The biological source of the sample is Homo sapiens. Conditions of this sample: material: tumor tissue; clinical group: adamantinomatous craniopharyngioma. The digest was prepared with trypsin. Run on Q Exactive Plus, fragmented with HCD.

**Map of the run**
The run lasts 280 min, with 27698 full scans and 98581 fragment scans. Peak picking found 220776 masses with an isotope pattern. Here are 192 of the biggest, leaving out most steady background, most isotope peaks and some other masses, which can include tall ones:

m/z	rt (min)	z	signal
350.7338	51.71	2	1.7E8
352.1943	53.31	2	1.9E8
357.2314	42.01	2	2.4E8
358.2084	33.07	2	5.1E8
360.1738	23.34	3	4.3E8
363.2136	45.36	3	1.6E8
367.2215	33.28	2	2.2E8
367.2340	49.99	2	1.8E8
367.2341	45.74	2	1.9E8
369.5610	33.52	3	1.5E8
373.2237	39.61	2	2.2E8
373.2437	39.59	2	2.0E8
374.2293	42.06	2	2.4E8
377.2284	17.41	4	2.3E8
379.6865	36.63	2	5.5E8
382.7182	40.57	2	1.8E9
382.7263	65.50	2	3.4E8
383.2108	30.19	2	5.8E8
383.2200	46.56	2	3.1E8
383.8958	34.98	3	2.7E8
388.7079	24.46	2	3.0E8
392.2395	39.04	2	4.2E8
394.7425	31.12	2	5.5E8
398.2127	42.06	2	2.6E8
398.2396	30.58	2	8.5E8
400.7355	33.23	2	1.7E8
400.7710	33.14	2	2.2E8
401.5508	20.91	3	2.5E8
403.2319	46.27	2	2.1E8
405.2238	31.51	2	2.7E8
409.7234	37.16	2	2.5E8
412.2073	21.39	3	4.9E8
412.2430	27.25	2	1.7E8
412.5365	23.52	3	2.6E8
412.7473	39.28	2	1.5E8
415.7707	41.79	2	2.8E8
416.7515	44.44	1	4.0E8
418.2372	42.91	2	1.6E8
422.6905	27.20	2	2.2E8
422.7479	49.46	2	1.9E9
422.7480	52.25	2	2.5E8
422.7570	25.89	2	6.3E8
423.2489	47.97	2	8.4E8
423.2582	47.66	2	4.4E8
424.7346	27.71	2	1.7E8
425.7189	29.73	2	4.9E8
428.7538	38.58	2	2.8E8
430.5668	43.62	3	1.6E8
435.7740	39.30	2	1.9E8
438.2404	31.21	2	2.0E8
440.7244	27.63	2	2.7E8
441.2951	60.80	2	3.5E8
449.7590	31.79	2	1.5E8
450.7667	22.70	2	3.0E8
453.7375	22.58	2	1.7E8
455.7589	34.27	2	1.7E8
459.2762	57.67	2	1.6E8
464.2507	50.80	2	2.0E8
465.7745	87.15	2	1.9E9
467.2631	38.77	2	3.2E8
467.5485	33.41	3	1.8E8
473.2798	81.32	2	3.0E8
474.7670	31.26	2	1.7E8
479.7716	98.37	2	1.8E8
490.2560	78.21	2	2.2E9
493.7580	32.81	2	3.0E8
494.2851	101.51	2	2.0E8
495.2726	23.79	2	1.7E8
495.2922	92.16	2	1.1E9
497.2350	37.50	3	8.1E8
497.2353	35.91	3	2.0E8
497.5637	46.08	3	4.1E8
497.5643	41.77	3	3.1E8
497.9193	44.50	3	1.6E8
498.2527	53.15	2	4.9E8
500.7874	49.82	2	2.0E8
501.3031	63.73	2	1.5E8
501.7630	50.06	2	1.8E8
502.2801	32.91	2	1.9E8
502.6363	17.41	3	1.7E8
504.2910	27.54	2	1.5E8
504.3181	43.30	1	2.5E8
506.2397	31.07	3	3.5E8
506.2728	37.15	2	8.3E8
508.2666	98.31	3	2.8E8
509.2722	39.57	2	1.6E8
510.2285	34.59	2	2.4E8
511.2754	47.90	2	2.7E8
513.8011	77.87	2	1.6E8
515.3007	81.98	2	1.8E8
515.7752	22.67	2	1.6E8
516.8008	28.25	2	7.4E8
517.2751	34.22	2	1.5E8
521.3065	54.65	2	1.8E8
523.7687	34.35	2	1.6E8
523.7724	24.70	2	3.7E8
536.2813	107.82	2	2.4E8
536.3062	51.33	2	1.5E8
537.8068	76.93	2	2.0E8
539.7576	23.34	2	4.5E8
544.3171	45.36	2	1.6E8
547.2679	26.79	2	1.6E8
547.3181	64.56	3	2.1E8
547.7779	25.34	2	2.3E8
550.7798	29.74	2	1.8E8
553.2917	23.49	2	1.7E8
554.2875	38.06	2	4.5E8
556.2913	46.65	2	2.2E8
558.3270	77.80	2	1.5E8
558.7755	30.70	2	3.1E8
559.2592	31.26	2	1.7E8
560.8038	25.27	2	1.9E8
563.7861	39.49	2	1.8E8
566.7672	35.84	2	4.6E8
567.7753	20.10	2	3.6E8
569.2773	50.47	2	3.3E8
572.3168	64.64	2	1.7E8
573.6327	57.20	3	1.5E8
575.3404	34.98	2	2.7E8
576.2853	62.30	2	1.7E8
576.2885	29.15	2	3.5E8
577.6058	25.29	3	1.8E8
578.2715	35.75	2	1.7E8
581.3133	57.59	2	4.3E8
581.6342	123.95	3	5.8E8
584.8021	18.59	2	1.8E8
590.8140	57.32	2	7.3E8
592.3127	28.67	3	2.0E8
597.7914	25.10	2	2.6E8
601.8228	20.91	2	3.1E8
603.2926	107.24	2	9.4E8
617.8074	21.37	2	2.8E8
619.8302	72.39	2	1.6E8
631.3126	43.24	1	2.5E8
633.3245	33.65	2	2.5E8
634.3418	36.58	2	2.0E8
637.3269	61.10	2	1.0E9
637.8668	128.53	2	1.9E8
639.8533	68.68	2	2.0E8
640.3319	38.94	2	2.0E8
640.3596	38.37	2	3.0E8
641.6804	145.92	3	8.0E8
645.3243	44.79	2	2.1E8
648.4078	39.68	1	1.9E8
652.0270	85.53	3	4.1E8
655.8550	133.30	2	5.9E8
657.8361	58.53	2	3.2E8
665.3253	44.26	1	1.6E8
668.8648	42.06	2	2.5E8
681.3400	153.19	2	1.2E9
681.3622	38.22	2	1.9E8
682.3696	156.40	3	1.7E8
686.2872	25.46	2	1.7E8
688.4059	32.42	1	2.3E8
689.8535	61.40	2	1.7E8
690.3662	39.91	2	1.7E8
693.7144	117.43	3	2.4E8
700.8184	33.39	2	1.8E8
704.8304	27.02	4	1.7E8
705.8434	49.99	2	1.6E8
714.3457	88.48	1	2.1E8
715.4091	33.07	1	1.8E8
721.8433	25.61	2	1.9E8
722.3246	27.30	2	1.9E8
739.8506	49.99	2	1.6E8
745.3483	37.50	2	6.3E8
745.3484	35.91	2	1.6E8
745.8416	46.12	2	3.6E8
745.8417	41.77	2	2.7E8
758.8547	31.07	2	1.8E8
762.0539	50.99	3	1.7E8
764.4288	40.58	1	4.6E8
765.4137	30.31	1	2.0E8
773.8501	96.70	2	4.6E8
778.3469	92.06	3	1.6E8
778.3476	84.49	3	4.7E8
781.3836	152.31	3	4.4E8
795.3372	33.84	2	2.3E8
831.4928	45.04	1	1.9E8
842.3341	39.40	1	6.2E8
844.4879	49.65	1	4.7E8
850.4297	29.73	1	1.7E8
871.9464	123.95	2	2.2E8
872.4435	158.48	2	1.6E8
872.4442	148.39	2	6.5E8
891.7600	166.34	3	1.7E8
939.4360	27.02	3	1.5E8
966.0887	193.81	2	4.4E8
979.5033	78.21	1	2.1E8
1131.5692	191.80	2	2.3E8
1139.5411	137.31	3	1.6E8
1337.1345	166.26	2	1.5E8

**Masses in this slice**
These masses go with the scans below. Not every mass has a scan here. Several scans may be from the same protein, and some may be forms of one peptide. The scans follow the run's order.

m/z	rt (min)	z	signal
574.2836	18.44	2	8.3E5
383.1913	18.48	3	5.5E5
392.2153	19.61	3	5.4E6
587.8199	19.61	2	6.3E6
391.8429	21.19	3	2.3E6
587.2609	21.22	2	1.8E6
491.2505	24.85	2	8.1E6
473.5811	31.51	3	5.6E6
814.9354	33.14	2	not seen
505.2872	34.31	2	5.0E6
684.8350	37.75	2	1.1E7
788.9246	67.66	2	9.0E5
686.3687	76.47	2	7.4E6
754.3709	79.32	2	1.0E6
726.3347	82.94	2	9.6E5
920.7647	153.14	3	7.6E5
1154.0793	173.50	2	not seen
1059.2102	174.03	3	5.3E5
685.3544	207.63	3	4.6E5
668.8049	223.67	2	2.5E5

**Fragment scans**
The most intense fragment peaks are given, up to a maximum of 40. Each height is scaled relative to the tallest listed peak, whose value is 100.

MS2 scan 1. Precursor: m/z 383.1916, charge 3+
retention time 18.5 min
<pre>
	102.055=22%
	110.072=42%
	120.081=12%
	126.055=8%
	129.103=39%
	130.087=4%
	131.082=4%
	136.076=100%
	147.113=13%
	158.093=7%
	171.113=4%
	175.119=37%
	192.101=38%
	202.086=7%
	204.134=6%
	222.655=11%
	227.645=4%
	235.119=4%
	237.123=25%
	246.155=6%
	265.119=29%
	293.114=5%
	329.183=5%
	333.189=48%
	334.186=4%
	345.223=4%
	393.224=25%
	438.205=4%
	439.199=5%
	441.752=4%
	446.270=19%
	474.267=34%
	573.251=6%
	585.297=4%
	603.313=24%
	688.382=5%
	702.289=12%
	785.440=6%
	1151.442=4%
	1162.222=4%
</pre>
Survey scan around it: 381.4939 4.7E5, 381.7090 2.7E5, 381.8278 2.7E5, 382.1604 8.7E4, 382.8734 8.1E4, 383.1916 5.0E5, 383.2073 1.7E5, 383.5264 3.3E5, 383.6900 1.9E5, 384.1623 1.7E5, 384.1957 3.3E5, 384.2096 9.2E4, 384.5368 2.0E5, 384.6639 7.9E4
Peptide call: KEAEDELSAR
How sure: 99%
From: Lon protease homolog, mitochondrial (LONP1, P36776)
Fragment matches: 333.189 (y3); 175.119 (y1); 102.055 (imm E); 446.270 (y4); 702.289 (b6); 158.093 (y1-NH3); 573.251 (b5); 246.155 (y2); 329.183 (b3)

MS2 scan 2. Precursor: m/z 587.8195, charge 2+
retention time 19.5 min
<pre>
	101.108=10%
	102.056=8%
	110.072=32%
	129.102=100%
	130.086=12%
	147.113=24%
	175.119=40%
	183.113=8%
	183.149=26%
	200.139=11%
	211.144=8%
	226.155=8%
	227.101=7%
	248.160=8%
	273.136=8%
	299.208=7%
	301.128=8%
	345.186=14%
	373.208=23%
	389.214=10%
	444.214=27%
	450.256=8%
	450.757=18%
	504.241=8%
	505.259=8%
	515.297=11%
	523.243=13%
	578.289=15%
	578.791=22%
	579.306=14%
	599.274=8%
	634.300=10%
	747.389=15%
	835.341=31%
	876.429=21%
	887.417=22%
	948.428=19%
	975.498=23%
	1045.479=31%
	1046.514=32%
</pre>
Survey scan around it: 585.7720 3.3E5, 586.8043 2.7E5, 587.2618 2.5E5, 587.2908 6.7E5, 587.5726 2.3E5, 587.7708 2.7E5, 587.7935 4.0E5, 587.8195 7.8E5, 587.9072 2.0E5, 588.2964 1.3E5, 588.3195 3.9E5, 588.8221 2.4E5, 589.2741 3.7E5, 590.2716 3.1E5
Peptide call: KELGLEKDDK
How sure: 90%
From: Lon protease homolog, mitochondrial (LONP1, P36776)
Fragment matches: 129.102 (y1-H2O); 147.113 (y1); 747.389 (y6); 579.306 (precursor-NH3^2); 130.086 (y1-NH3); 634.300 (y5); 101.108 (a1); 505.259 (y4); 102.056 (imm E)
Apparently also in the isolation window: KPITDDDVDR/2 at m/z 587.29, with 175.119 (y1); 226.155 (b2); 389.214 (y3); 504.241 (y4); 835.341 (y7); 948.428 (y8); 1045.479 (y9)

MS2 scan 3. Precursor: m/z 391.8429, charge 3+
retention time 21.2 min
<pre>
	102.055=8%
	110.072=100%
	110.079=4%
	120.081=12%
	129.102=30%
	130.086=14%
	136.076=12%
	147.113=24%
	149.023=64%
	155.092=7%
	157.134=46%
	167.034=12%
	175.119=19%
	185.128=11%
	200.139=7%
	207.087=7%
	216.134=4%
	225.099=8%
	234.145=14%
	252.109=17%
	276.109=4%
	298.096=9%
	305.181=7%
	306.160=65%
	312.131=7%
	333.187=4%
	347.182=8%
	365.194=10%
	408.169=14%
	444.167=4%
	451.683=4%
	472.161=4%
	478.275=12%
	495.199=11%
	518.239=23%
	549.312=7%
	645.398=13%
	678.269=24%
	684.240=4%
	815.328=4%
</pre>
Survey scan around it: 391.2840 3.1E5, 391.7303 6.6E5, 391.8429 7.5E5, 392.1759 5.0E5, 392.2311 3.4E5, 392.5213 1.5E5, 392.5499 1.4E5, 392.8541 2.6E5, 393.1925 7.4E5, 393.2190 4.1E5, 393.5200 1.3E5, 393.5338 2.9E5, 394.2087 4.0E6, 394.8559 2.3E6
Peptide call: ALSSHC[Carbamidomethyl]PDMR
How sure: 99%
From: Beta-1,4-glucuronyltransferase 1 (B4GAT1, O43505)
Fragment matches: 110.072 (imm H); 306.160 (y2); 157.134 (a2); 678.269 (y5); 518.239 (y4); 175.119 (y1); 408.169 (y6^2); 495.199 (y8^2); 185.128 (b2); 298.096 (int. HC[Carbamidomethyl]); 225.099 (int. SH); 312.131 (int. SSH); 207.087 (int. SH-H2O); 451.683 (y7^2); 815.328 (y6); 472.161 (int. SSHC[Carbamidomethyl])

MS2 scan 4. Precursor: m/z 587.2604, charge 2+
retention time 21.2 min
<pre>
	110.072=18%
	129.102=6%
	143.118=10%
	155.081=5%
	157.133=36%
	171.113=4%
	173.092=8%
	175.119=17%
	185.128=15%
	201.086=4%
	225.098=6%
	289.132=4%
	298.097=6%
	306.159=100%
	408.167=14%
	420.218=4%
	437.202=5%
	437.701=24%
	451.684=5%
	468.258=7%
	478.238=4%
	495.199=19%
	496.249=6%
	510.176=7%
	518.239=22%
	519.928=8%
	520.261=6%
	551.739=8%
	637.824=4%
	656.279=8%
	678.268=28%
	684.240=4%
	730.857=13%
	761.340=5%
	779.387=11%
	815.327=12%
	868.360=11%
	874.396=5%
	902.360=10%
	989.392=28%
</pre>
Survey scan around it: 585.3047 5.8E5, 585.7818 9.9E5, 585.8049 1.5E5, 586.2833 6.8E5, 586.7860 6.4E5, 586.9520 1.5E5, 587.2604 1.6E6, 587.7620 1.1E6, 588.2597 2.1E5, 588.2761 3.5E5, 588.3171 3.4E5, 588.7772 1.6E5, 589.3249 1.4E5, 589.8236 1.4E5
Same neutral mass as scan 3, at another charge and at about the same time. The peaks in common include that scan's y1, y2, y4, y5, y6, y6^2, y7^2 and y8^2.
Peptide call: ALSSHC[Carbamidomethyl]PDMR
How sure: 99%
From: Beta-1,4-glucuronyltransferase 1 (B4GAT1, O43505)
Fragment matches: 306.159 (y2); 157.133 (a2); 678.268 (y5); 989.392 (y8); 518.239 (y4); 495.199 (y8^2); 110.072 (imm H); 175.119 (y1); 185.128 (b2); 408.167 (y6^2); 815.327 (y6); 868.360 (b8); 902.360 (y7); 551.739 (y9^2); 656.279 (b6); 468.258 (a5); 510.176 (int. HC[Carbamidomethyl]PD); 298.097 (int. HC[Carbamidomethyl]); 496.249 (b5); 225.098 (int. SH); 451.684 (y7^2); 478.238 (b5-H2O); 289.132 (y2-NH3)

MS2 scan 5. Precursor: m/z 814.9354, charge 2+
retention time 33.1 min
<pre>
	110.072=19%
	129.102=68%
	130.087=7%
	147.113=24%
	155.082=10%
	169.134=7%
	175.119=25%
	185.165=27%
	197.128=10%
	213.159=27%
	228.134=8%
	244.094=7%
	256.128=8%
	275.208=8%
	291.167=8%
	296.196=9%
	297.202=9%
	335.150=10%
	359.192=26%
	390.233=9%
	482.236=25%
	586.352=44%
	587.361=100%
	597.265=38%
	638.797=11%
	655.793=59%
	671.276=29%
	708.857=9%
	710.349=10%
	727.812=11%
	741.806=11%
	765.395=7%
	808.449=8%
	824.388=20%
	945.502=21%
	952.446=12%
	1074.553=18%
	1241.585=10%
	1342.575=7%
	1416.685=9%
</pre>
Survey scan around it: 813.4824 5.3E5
Peptide call: VLENVEHYQELKK
How sure: 99%
From: Alpha-1,3/1,6-mannosyltransferase ALG2 (ALG2, Q9H553)
Fragment matches: 129.102 (y1-H2O); 185.165 (a2); 213.159 (b2); 147.113 (y1); 945.502 (y7); 110.072 (imm H); 1074.553 (y8); 1241.585 (b10); 708.857 (y11^2); 1416.685 (y11); 275.208 (y2); 808.449 (y6); 130.087 (y1-NH3); 765.395 (y12^2)

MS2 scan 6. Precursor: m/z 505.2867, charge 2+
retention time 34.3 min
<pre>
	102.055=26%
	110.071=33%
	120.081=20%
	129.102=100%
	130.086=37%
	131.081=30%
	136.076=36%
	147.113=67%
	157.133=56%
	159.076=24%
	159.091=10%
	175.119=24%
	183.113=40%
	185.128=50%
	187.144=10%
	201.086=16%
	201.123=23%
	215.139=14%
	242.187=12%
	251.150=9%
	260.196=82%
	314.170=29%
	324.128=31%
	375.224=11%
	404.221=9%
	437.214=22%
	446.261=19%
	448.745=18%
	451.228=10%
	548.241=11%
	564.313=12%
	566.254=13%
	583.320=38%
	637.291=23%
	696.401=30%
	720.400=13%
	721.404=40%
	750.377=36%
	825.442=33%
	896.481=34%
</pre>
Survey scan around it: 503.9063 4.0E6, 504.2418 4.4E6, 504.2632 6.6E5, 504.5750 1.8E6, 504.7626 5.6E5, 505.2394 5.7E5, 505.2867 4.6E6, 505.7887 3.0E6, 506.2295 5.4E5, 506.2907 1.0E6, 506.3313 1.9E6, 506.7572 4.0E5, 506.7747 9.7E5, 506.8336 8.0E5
Peptide call: LAELHADLK
How sure: 99%
From: Alpha-2-macroglobulin receptor-associated protein (LRPAP1, P30533)
Fragment matches: 129.102 (y1-H2O); 260.196 (y2); 147.113 (y1); 157.133 (a2); 185.128 (b2); 583.320 (y5); 130.086 (y1-NH3); 750.377 (b7); 896.481 (y8); 825.442 (y7); 110.071 (imm H); 324.128 (int. HAD); 696.401 (y6); 314.170 (b3); 102.055 (imm E); 437.214 (int. LHAD); 446.261 (y4); 448.745 (y8^2); 201.086 (int. AE); 564.313 (b5); 242.187 (y2-H2O); 375.224 (y3); 451.228 (int. AELH); 404.221 (y7-H2O^2); 251.150 (int. LH)

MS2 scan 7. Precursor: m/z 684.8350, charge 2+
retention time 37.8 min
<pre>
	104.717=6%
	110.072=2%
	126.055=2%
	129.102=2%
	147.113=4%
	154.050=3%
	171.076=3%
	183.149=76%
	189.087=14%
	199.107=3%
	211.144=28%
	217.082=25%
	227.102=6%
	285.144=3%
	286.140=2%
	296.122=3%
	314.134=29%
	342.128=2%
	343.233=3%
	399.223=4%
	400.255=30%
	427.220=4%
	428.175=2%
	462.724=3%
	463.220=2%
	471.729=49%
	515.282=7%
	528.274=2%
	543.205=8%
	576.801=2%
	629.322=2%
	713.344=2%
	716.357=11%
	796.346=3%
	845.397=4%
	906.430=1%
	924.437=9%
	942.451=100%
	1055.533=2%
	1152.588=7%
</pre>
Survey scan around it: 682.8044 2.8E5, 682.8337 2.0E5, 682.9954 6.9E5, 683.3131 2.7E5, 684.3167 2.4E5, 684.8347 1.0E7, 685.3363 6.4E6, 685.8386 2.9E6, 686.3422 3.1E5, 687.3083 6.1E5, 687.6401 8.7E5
Peptide call: SEPIPESNDGPVK
How sure: 99%
From: Protein disulfide-isomerase A3 (PDIA3, P30101)
Fragment matches: 942.451 (y9); 183.149 (int. PI-CO); 471.729 (y9^2); 400.255 (y4); 314.134 (b3); 211.144 (int. PI); 217.082 (b2); 189.087 (a2); 716.357 (y7); 924.437 (y9-H2O); 543.205 (int. PESND); 1152.588 (y11); 515.282 (y5); 227.102 (int. EP); 845.397 (y8); 399.223 (a4); 147.113 (y1); 427.220 (b4); 462.724 (y9-H2O^2); 199.107 (int. EP-CO); 343.233 (y3); 296.122 (b3-H2O); 129.102 (y1-H2O); 528.274 (y10^2); 286.140 (a3); 576.801 (y11^2); 629.322 (y6); 463.220 (y9-NH3^2); 1055.533 (y10); 428.175 (int. PESN)

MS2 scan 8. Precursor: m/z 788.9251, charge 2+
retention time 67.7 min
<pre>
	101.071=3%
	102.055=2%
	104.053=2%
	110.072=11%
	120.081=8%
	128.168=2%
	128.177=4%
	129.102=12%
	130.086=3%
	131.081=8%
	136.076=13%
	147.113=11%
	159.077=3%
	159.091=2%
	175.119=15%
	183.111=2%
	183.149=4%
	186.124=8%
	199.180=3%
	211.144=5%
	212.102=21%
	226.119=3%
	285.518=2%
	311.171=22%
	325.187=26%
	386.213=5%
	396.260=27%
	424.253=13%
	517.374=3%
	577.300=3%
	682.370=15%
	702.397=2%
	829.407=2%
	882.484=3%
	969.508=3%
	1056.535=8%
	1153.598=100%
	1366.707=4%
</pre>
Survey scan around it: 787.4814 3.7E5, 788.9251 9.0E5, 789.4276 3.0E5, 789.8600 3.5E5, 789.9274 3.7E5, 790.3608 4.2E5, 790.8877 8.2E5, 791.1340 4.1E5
Peptide call: LPNVPSSSLPAQPNR
How sure: 99%
From: Charged multivesicular body protein 4c (CHMP4C, Q96CF2)
Fragment matches: 1153.598 (y11); 396.260 (a4); 325.187 (b3); 311.171 (int. PNV); 212.102 (int. PN); 682.370 (y6); 175.119 (y1); 424.253 (b4); 1056.535 (y10); 386.213 (y3); 211.144 (b2); 1366.707 (y13); 183.149 (a2); 969.508 (y9); 882.484 (y8); 577.300 (y11^2); 101.071 (imm Q); 226.119 (int. QP)

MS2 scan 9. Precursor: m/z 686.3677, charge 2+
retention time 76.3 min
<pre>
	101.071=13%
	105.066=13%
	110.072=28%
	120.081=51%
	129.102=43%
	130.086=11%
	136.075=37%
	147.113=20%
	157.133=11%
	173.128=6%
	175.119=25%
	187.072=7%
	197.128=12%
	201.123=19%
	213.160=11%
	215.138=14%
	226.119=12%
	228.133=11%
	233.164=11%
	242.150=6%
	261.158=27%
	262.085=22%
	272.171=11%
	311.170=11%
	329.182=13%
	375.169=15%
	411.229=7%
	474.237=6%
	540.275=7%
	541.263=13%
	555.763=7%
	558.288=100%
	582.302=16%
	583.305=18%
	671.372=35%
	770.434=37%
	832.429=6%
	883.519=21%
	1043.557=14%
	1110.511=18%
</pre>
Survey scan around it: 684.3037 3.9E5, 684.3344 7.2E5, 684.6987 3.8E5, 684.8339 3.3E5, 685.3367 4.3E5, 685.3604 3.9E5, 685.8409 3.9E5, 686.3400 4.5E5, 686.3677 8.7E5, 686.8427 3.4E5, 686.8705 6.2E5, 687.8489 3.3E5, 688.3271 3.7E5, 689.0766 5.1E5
Peptide call: AGVTC[Carbamidomethyl]IVLPAENK
How sure: 99%
From: Lon protease homolog, mitochondrial (LONP1, P36776)
Fragment matches: 558.288 (y5); 129.102 (y1-H2O); 770.434 (y7); 671.372 (y6); 261.158 (y2); 262.085 (int. TC[Carbamidomethyl]); 883.519 (y8); 147.113 (y1); 201.123 (int. VT); 375.169 (int. TC[Carbamidomethyl]I); 1043.557 (y9); 541.263 (y5-NH3); 329.182 (b4); 101.071 (a2); 228.133 (b3); 213.160 (int. IV); 130.086 (y1-NH3); 311.170 (b4-H2O); 540.275 (y5-H2O); 474.237 (int. VTC[Carbamidomethyl]I); 173.128 (int. VT-CO)

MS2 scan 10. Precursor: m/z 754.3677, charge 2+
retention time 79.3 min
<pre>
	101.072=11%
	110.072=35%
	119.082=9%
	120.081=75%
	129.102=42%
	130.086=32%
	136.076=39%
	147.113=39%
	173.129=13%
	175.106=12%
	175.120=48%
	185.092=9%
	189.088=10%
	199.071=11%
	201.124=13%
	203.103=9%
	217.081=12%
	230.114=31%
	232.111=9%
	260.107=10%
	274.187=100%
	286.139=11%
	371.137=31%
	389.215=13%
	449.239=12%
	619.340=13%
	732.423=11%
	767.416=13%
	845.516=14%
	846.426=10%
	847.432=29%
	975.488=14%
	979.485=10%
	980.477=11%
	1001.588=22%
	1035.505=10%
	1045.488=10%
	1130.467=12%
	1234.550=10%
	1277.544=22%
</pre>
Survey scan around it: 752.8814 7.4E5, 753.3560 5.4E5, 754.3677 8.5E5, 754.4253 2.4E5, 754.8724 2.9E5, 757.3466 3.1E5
Peptide call: [Gln->pyro-Glu]-QQMLEQHLQDVR
How sure: 90%
From: Signal transducer and activator of transcription 3 (STAT3, P40763)
Fragment matches: 274.187 (y2); 175.120 (y1); 110.072 (imm H); 371.137 (b3); 767.416 (y6); 389.215 (y3); 101.072 (imm Q); 1234.550 (b10)

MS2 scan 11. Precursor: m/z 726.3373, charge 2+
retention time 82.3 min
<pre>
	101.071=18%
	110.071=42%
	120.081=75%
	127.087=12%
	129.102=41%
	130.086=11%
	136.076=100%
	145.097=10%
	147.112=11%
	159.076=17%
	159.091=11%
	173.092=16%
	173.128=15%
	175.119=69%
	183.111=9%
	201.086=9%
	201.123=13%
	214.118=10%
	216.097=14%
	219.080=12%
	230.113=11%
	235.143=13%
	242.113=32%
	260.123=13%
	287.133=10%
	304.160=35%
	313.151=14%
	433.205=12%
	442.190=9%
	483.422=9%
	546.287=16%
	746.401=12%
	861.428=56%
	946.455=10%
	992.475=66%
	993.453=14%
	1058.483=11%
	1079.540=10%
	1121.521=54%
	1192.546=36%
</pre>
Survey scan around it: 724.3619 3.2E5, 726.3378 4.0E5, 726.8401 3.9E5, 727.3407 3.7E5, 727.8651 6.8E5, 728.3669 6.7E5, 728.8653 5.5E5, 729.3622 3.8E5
Peptide call: TGTAEMS[Formyl]SILEER
How sure: 90%
From: ATP synthase F(1) complex subunit alpha, mitochondrial (ATP5F1A, P25705)
Fragment matches: 175.119 (y1); 992.475 (y8); 861.428 (y7); 1121.521 (y9); 1192.546 (y10); 304.160 (y2); 242.113 (b3-H2O); 159.076 (b2); 173.092 (int. TA); 546.287 (y4); 173.128 (int. SI-CO); 313.151 (b4-H2O); 201.123 (int. SI); 260.123 (b3); 746.401 (y6); 433.205 (y3); 230.113 (int. GTA); 287.133 (y2-NH3); 145.097 (int. TA-CO); 442.190 (b5-H2O); 183.111 (int. SI-H2O); 201.086 (int. AE)

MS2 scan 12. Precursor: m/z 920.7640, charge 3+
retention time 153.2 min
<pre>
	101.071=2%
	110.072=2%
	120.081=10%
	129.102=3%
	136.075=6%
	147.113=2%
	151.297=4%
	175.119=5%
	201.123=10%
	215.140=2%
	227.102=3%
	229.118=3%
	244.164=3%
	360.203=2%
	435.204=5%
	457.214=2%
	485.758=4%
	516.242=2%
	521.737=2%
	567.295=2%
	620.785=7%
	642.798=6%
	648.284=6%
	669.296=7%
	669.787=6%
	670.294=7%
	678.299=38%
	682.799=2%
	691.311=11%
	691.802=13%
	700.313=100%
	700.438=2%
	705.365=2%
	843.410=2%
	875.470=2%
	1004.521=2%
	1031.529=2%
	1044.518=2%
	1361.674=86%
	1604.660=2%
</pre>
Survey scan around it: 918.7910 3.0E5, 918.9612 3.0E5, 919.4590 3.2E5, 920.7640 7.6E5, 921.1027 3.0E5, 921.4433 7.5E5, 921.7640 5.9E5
Peptide call: no peptide assigned

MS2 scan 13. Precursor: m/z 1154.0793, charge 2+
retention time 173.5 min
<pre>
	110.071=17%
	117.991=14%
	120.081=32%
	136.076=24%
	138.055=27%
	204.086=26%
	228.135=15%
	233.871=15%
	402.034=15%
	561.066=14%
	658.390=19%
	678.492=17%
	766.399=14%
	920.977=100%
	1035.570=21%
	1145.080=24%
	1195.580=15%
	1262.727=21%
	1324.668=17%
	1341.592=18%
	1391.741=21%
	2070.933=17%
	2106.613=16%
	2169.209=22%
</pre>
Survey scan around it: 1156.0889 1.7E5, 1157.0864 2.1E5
Peptide call: GFFDPNTHENLTYLQLLER
How sure: 80%
From: Plectin (PLEC, Q15149) (or a close relative), if the peptide is right
Fragment matches: 920.977 (y15^2); 120.081 (imm F); 136.076 (imm Y); 1145.080 (precursor-H2O^2); 1262.727 (y10); 1391.741 (y11); 1035.570 (y8); 658.390 (y5); 110.071 (imm H); 228.135 (int. NL)

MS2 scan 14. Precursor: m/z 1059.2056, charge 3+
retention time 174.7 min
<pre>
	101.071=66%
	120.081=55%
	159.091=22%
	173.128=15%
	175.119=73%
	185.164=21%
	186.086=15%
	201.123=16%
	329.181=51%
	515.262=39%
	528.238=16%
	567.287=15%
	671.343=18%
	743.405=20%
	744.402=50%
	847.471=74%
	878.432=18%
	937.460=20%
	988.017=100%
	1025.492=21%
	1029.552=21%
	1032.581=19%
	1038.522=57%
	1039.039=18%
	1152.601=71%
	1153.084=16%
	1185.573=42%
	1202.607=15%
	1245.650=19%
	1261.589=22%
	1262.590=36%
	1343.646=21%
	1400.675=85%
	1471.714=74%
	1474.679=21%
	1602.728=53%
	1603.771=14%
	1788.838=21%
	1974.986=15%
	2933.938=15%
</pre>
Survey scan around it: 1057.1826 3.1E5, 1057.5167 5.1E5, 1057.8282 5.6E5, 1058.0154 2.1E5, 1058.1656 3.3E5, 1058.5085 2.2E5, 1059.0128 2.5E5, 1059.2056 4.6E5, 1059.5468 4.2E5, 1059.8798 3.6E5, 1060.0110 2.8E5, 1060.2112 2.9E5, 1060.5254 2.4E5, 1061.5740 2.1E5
Peptide call: IVSGEAESVEVTPENLQDFVGKPVFTVER
How sure: 90%
From: Lon protease homolog, mitochondrial (LONP1, P36776)
Fragment matches: 988.017 (y17^2); 847.471 (y7); 175.119 (y1); 1152.601 (y20^2); 101.071 (imm Q); 1038.522 (y18^2); 120.081 (imm F); 1029.552 (y18-H2O^2); 185.164 (a2); 1245.650 (y22^2); 1032.581 (y9)

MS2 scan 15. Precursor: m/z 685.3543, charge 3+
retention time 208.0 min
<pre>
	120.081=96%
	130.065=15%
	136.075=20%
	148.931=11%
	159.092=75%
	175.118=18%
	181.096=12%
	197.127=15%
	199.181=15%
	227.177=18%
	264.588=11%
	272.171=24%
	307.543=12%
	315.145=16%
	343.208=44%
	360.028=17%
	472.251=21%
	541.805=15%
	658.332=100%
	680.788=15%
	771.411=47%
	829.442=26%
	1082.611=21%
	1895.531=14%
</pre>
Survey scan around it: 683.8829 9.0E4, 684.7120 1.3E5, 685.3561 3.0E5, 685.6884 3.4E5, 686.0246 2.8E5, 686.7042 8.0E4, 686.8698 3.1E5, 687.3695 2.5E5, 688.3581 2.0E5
Peptide call: WQQLWETPTLLWEAPR
How sure: 99%
From: Lipase maturation factor 2 (LMF2, Q9BU23)
Fragment matches: 658.332 (y5); 159.092 (imm W); 771.411 (y6); 343.208 (y3); 272.171 (y2); 1082.611 (y9); 472.251 (y4); 175.118 (y1); 227.177 (int. LL); 315.145 (b2); 199.181 (int. LL-CO); 541.805 (y9^2)

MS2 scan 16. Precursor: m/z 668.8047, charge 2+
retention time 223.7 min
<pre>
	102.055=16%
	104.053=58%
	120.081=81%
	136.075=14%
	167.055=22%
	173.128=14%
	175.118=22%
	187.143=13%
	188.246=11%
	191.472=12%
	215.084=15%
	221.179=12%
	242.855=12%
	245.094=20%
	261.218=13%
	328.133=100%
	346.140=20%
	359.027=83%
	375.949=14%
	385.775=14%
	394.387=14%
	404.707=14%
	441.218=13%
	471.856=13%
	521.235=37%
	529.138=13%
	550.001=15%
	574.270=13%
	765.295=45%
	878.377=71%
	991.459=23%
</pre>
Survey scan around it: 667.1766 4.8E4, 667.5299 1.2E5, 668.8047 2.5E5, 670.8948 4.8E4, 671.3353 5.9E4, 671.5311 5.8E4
Peptide call: [Acetyl]-AMTLLEDWC[Carbamidomethyl]R
How sure: 99%
From: Paraneoplastic antigen Ma1 (PNMA1, Q8ND90)
Fragment matches: 328.133 (b3-H2O); 878.377 (y6); 104.053 (imm M); 765.295 (y5); 991.459 (y7); 175.118 (y1); 346.140 (b3); 245.094 (b2); 102.055 (imm E); 441.218 (b4-H2O)

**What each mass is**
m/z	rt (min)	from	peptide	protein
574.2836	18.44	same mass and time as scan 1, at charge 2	KEAEDELSAR	LONP1
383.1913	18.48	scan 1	KEAEDELSAR	LONP1
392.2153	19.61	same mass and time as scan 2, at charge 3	KELGLEKDDK	LONP1
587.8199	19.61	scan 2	KELGLEKDDK	LONP1
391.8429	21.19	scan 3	ALSSHC[Carbamidomethyl]PDMR	B4GAT1
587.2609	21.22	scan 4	ALSSHC[Carbamidomethyl]PDMR	B4GAT1
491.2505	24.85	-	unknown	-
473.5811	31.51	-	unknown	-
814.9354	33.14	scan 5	VLENVEHYQELKK	ALG2
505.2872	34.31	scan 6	LAELHADLK	LRPAP1
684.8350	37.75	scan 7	SEPIPESNDGPVK	PDIA3
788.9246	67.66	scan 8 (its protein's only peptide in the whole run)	LPNVPSSSLPAQPNR	CHMP4C (rests on one peptide)
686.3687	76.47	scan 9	AGVTC[Carbamidomethyl]IVLPAENK	LONP1
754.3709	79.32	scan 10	[Gln->pyro-Glu]-QQMLEQHLQDVR	STAT3
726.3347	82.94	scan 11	TGTAEMS[Formyl]SILEER	ATP5F1A
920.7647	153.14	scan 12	unknown	-
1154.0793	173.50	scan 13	GFFDPNTHENLTYLQLLER (uncertain)	PLEC (or a close relative), if the peptide is right
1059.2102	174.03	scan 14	IVSGEAESVEVTPENLQDFVGKPVFTVER	LONP1
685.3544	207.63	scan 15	WQQLWETPTLLWEAPR	LMF2
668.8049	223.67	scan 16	[Acetyl]-AMTLLEDWC[Carbamidomethyl]R	PNMA1

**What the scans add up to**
- Scans 1, 2, 9 and 14: 4 peptides of Lon protease homolog, mitochondrial (LONP1, P36776). These scans cover residues 244-253, 405-414, 727-755 and 905-917 of its 959 residues.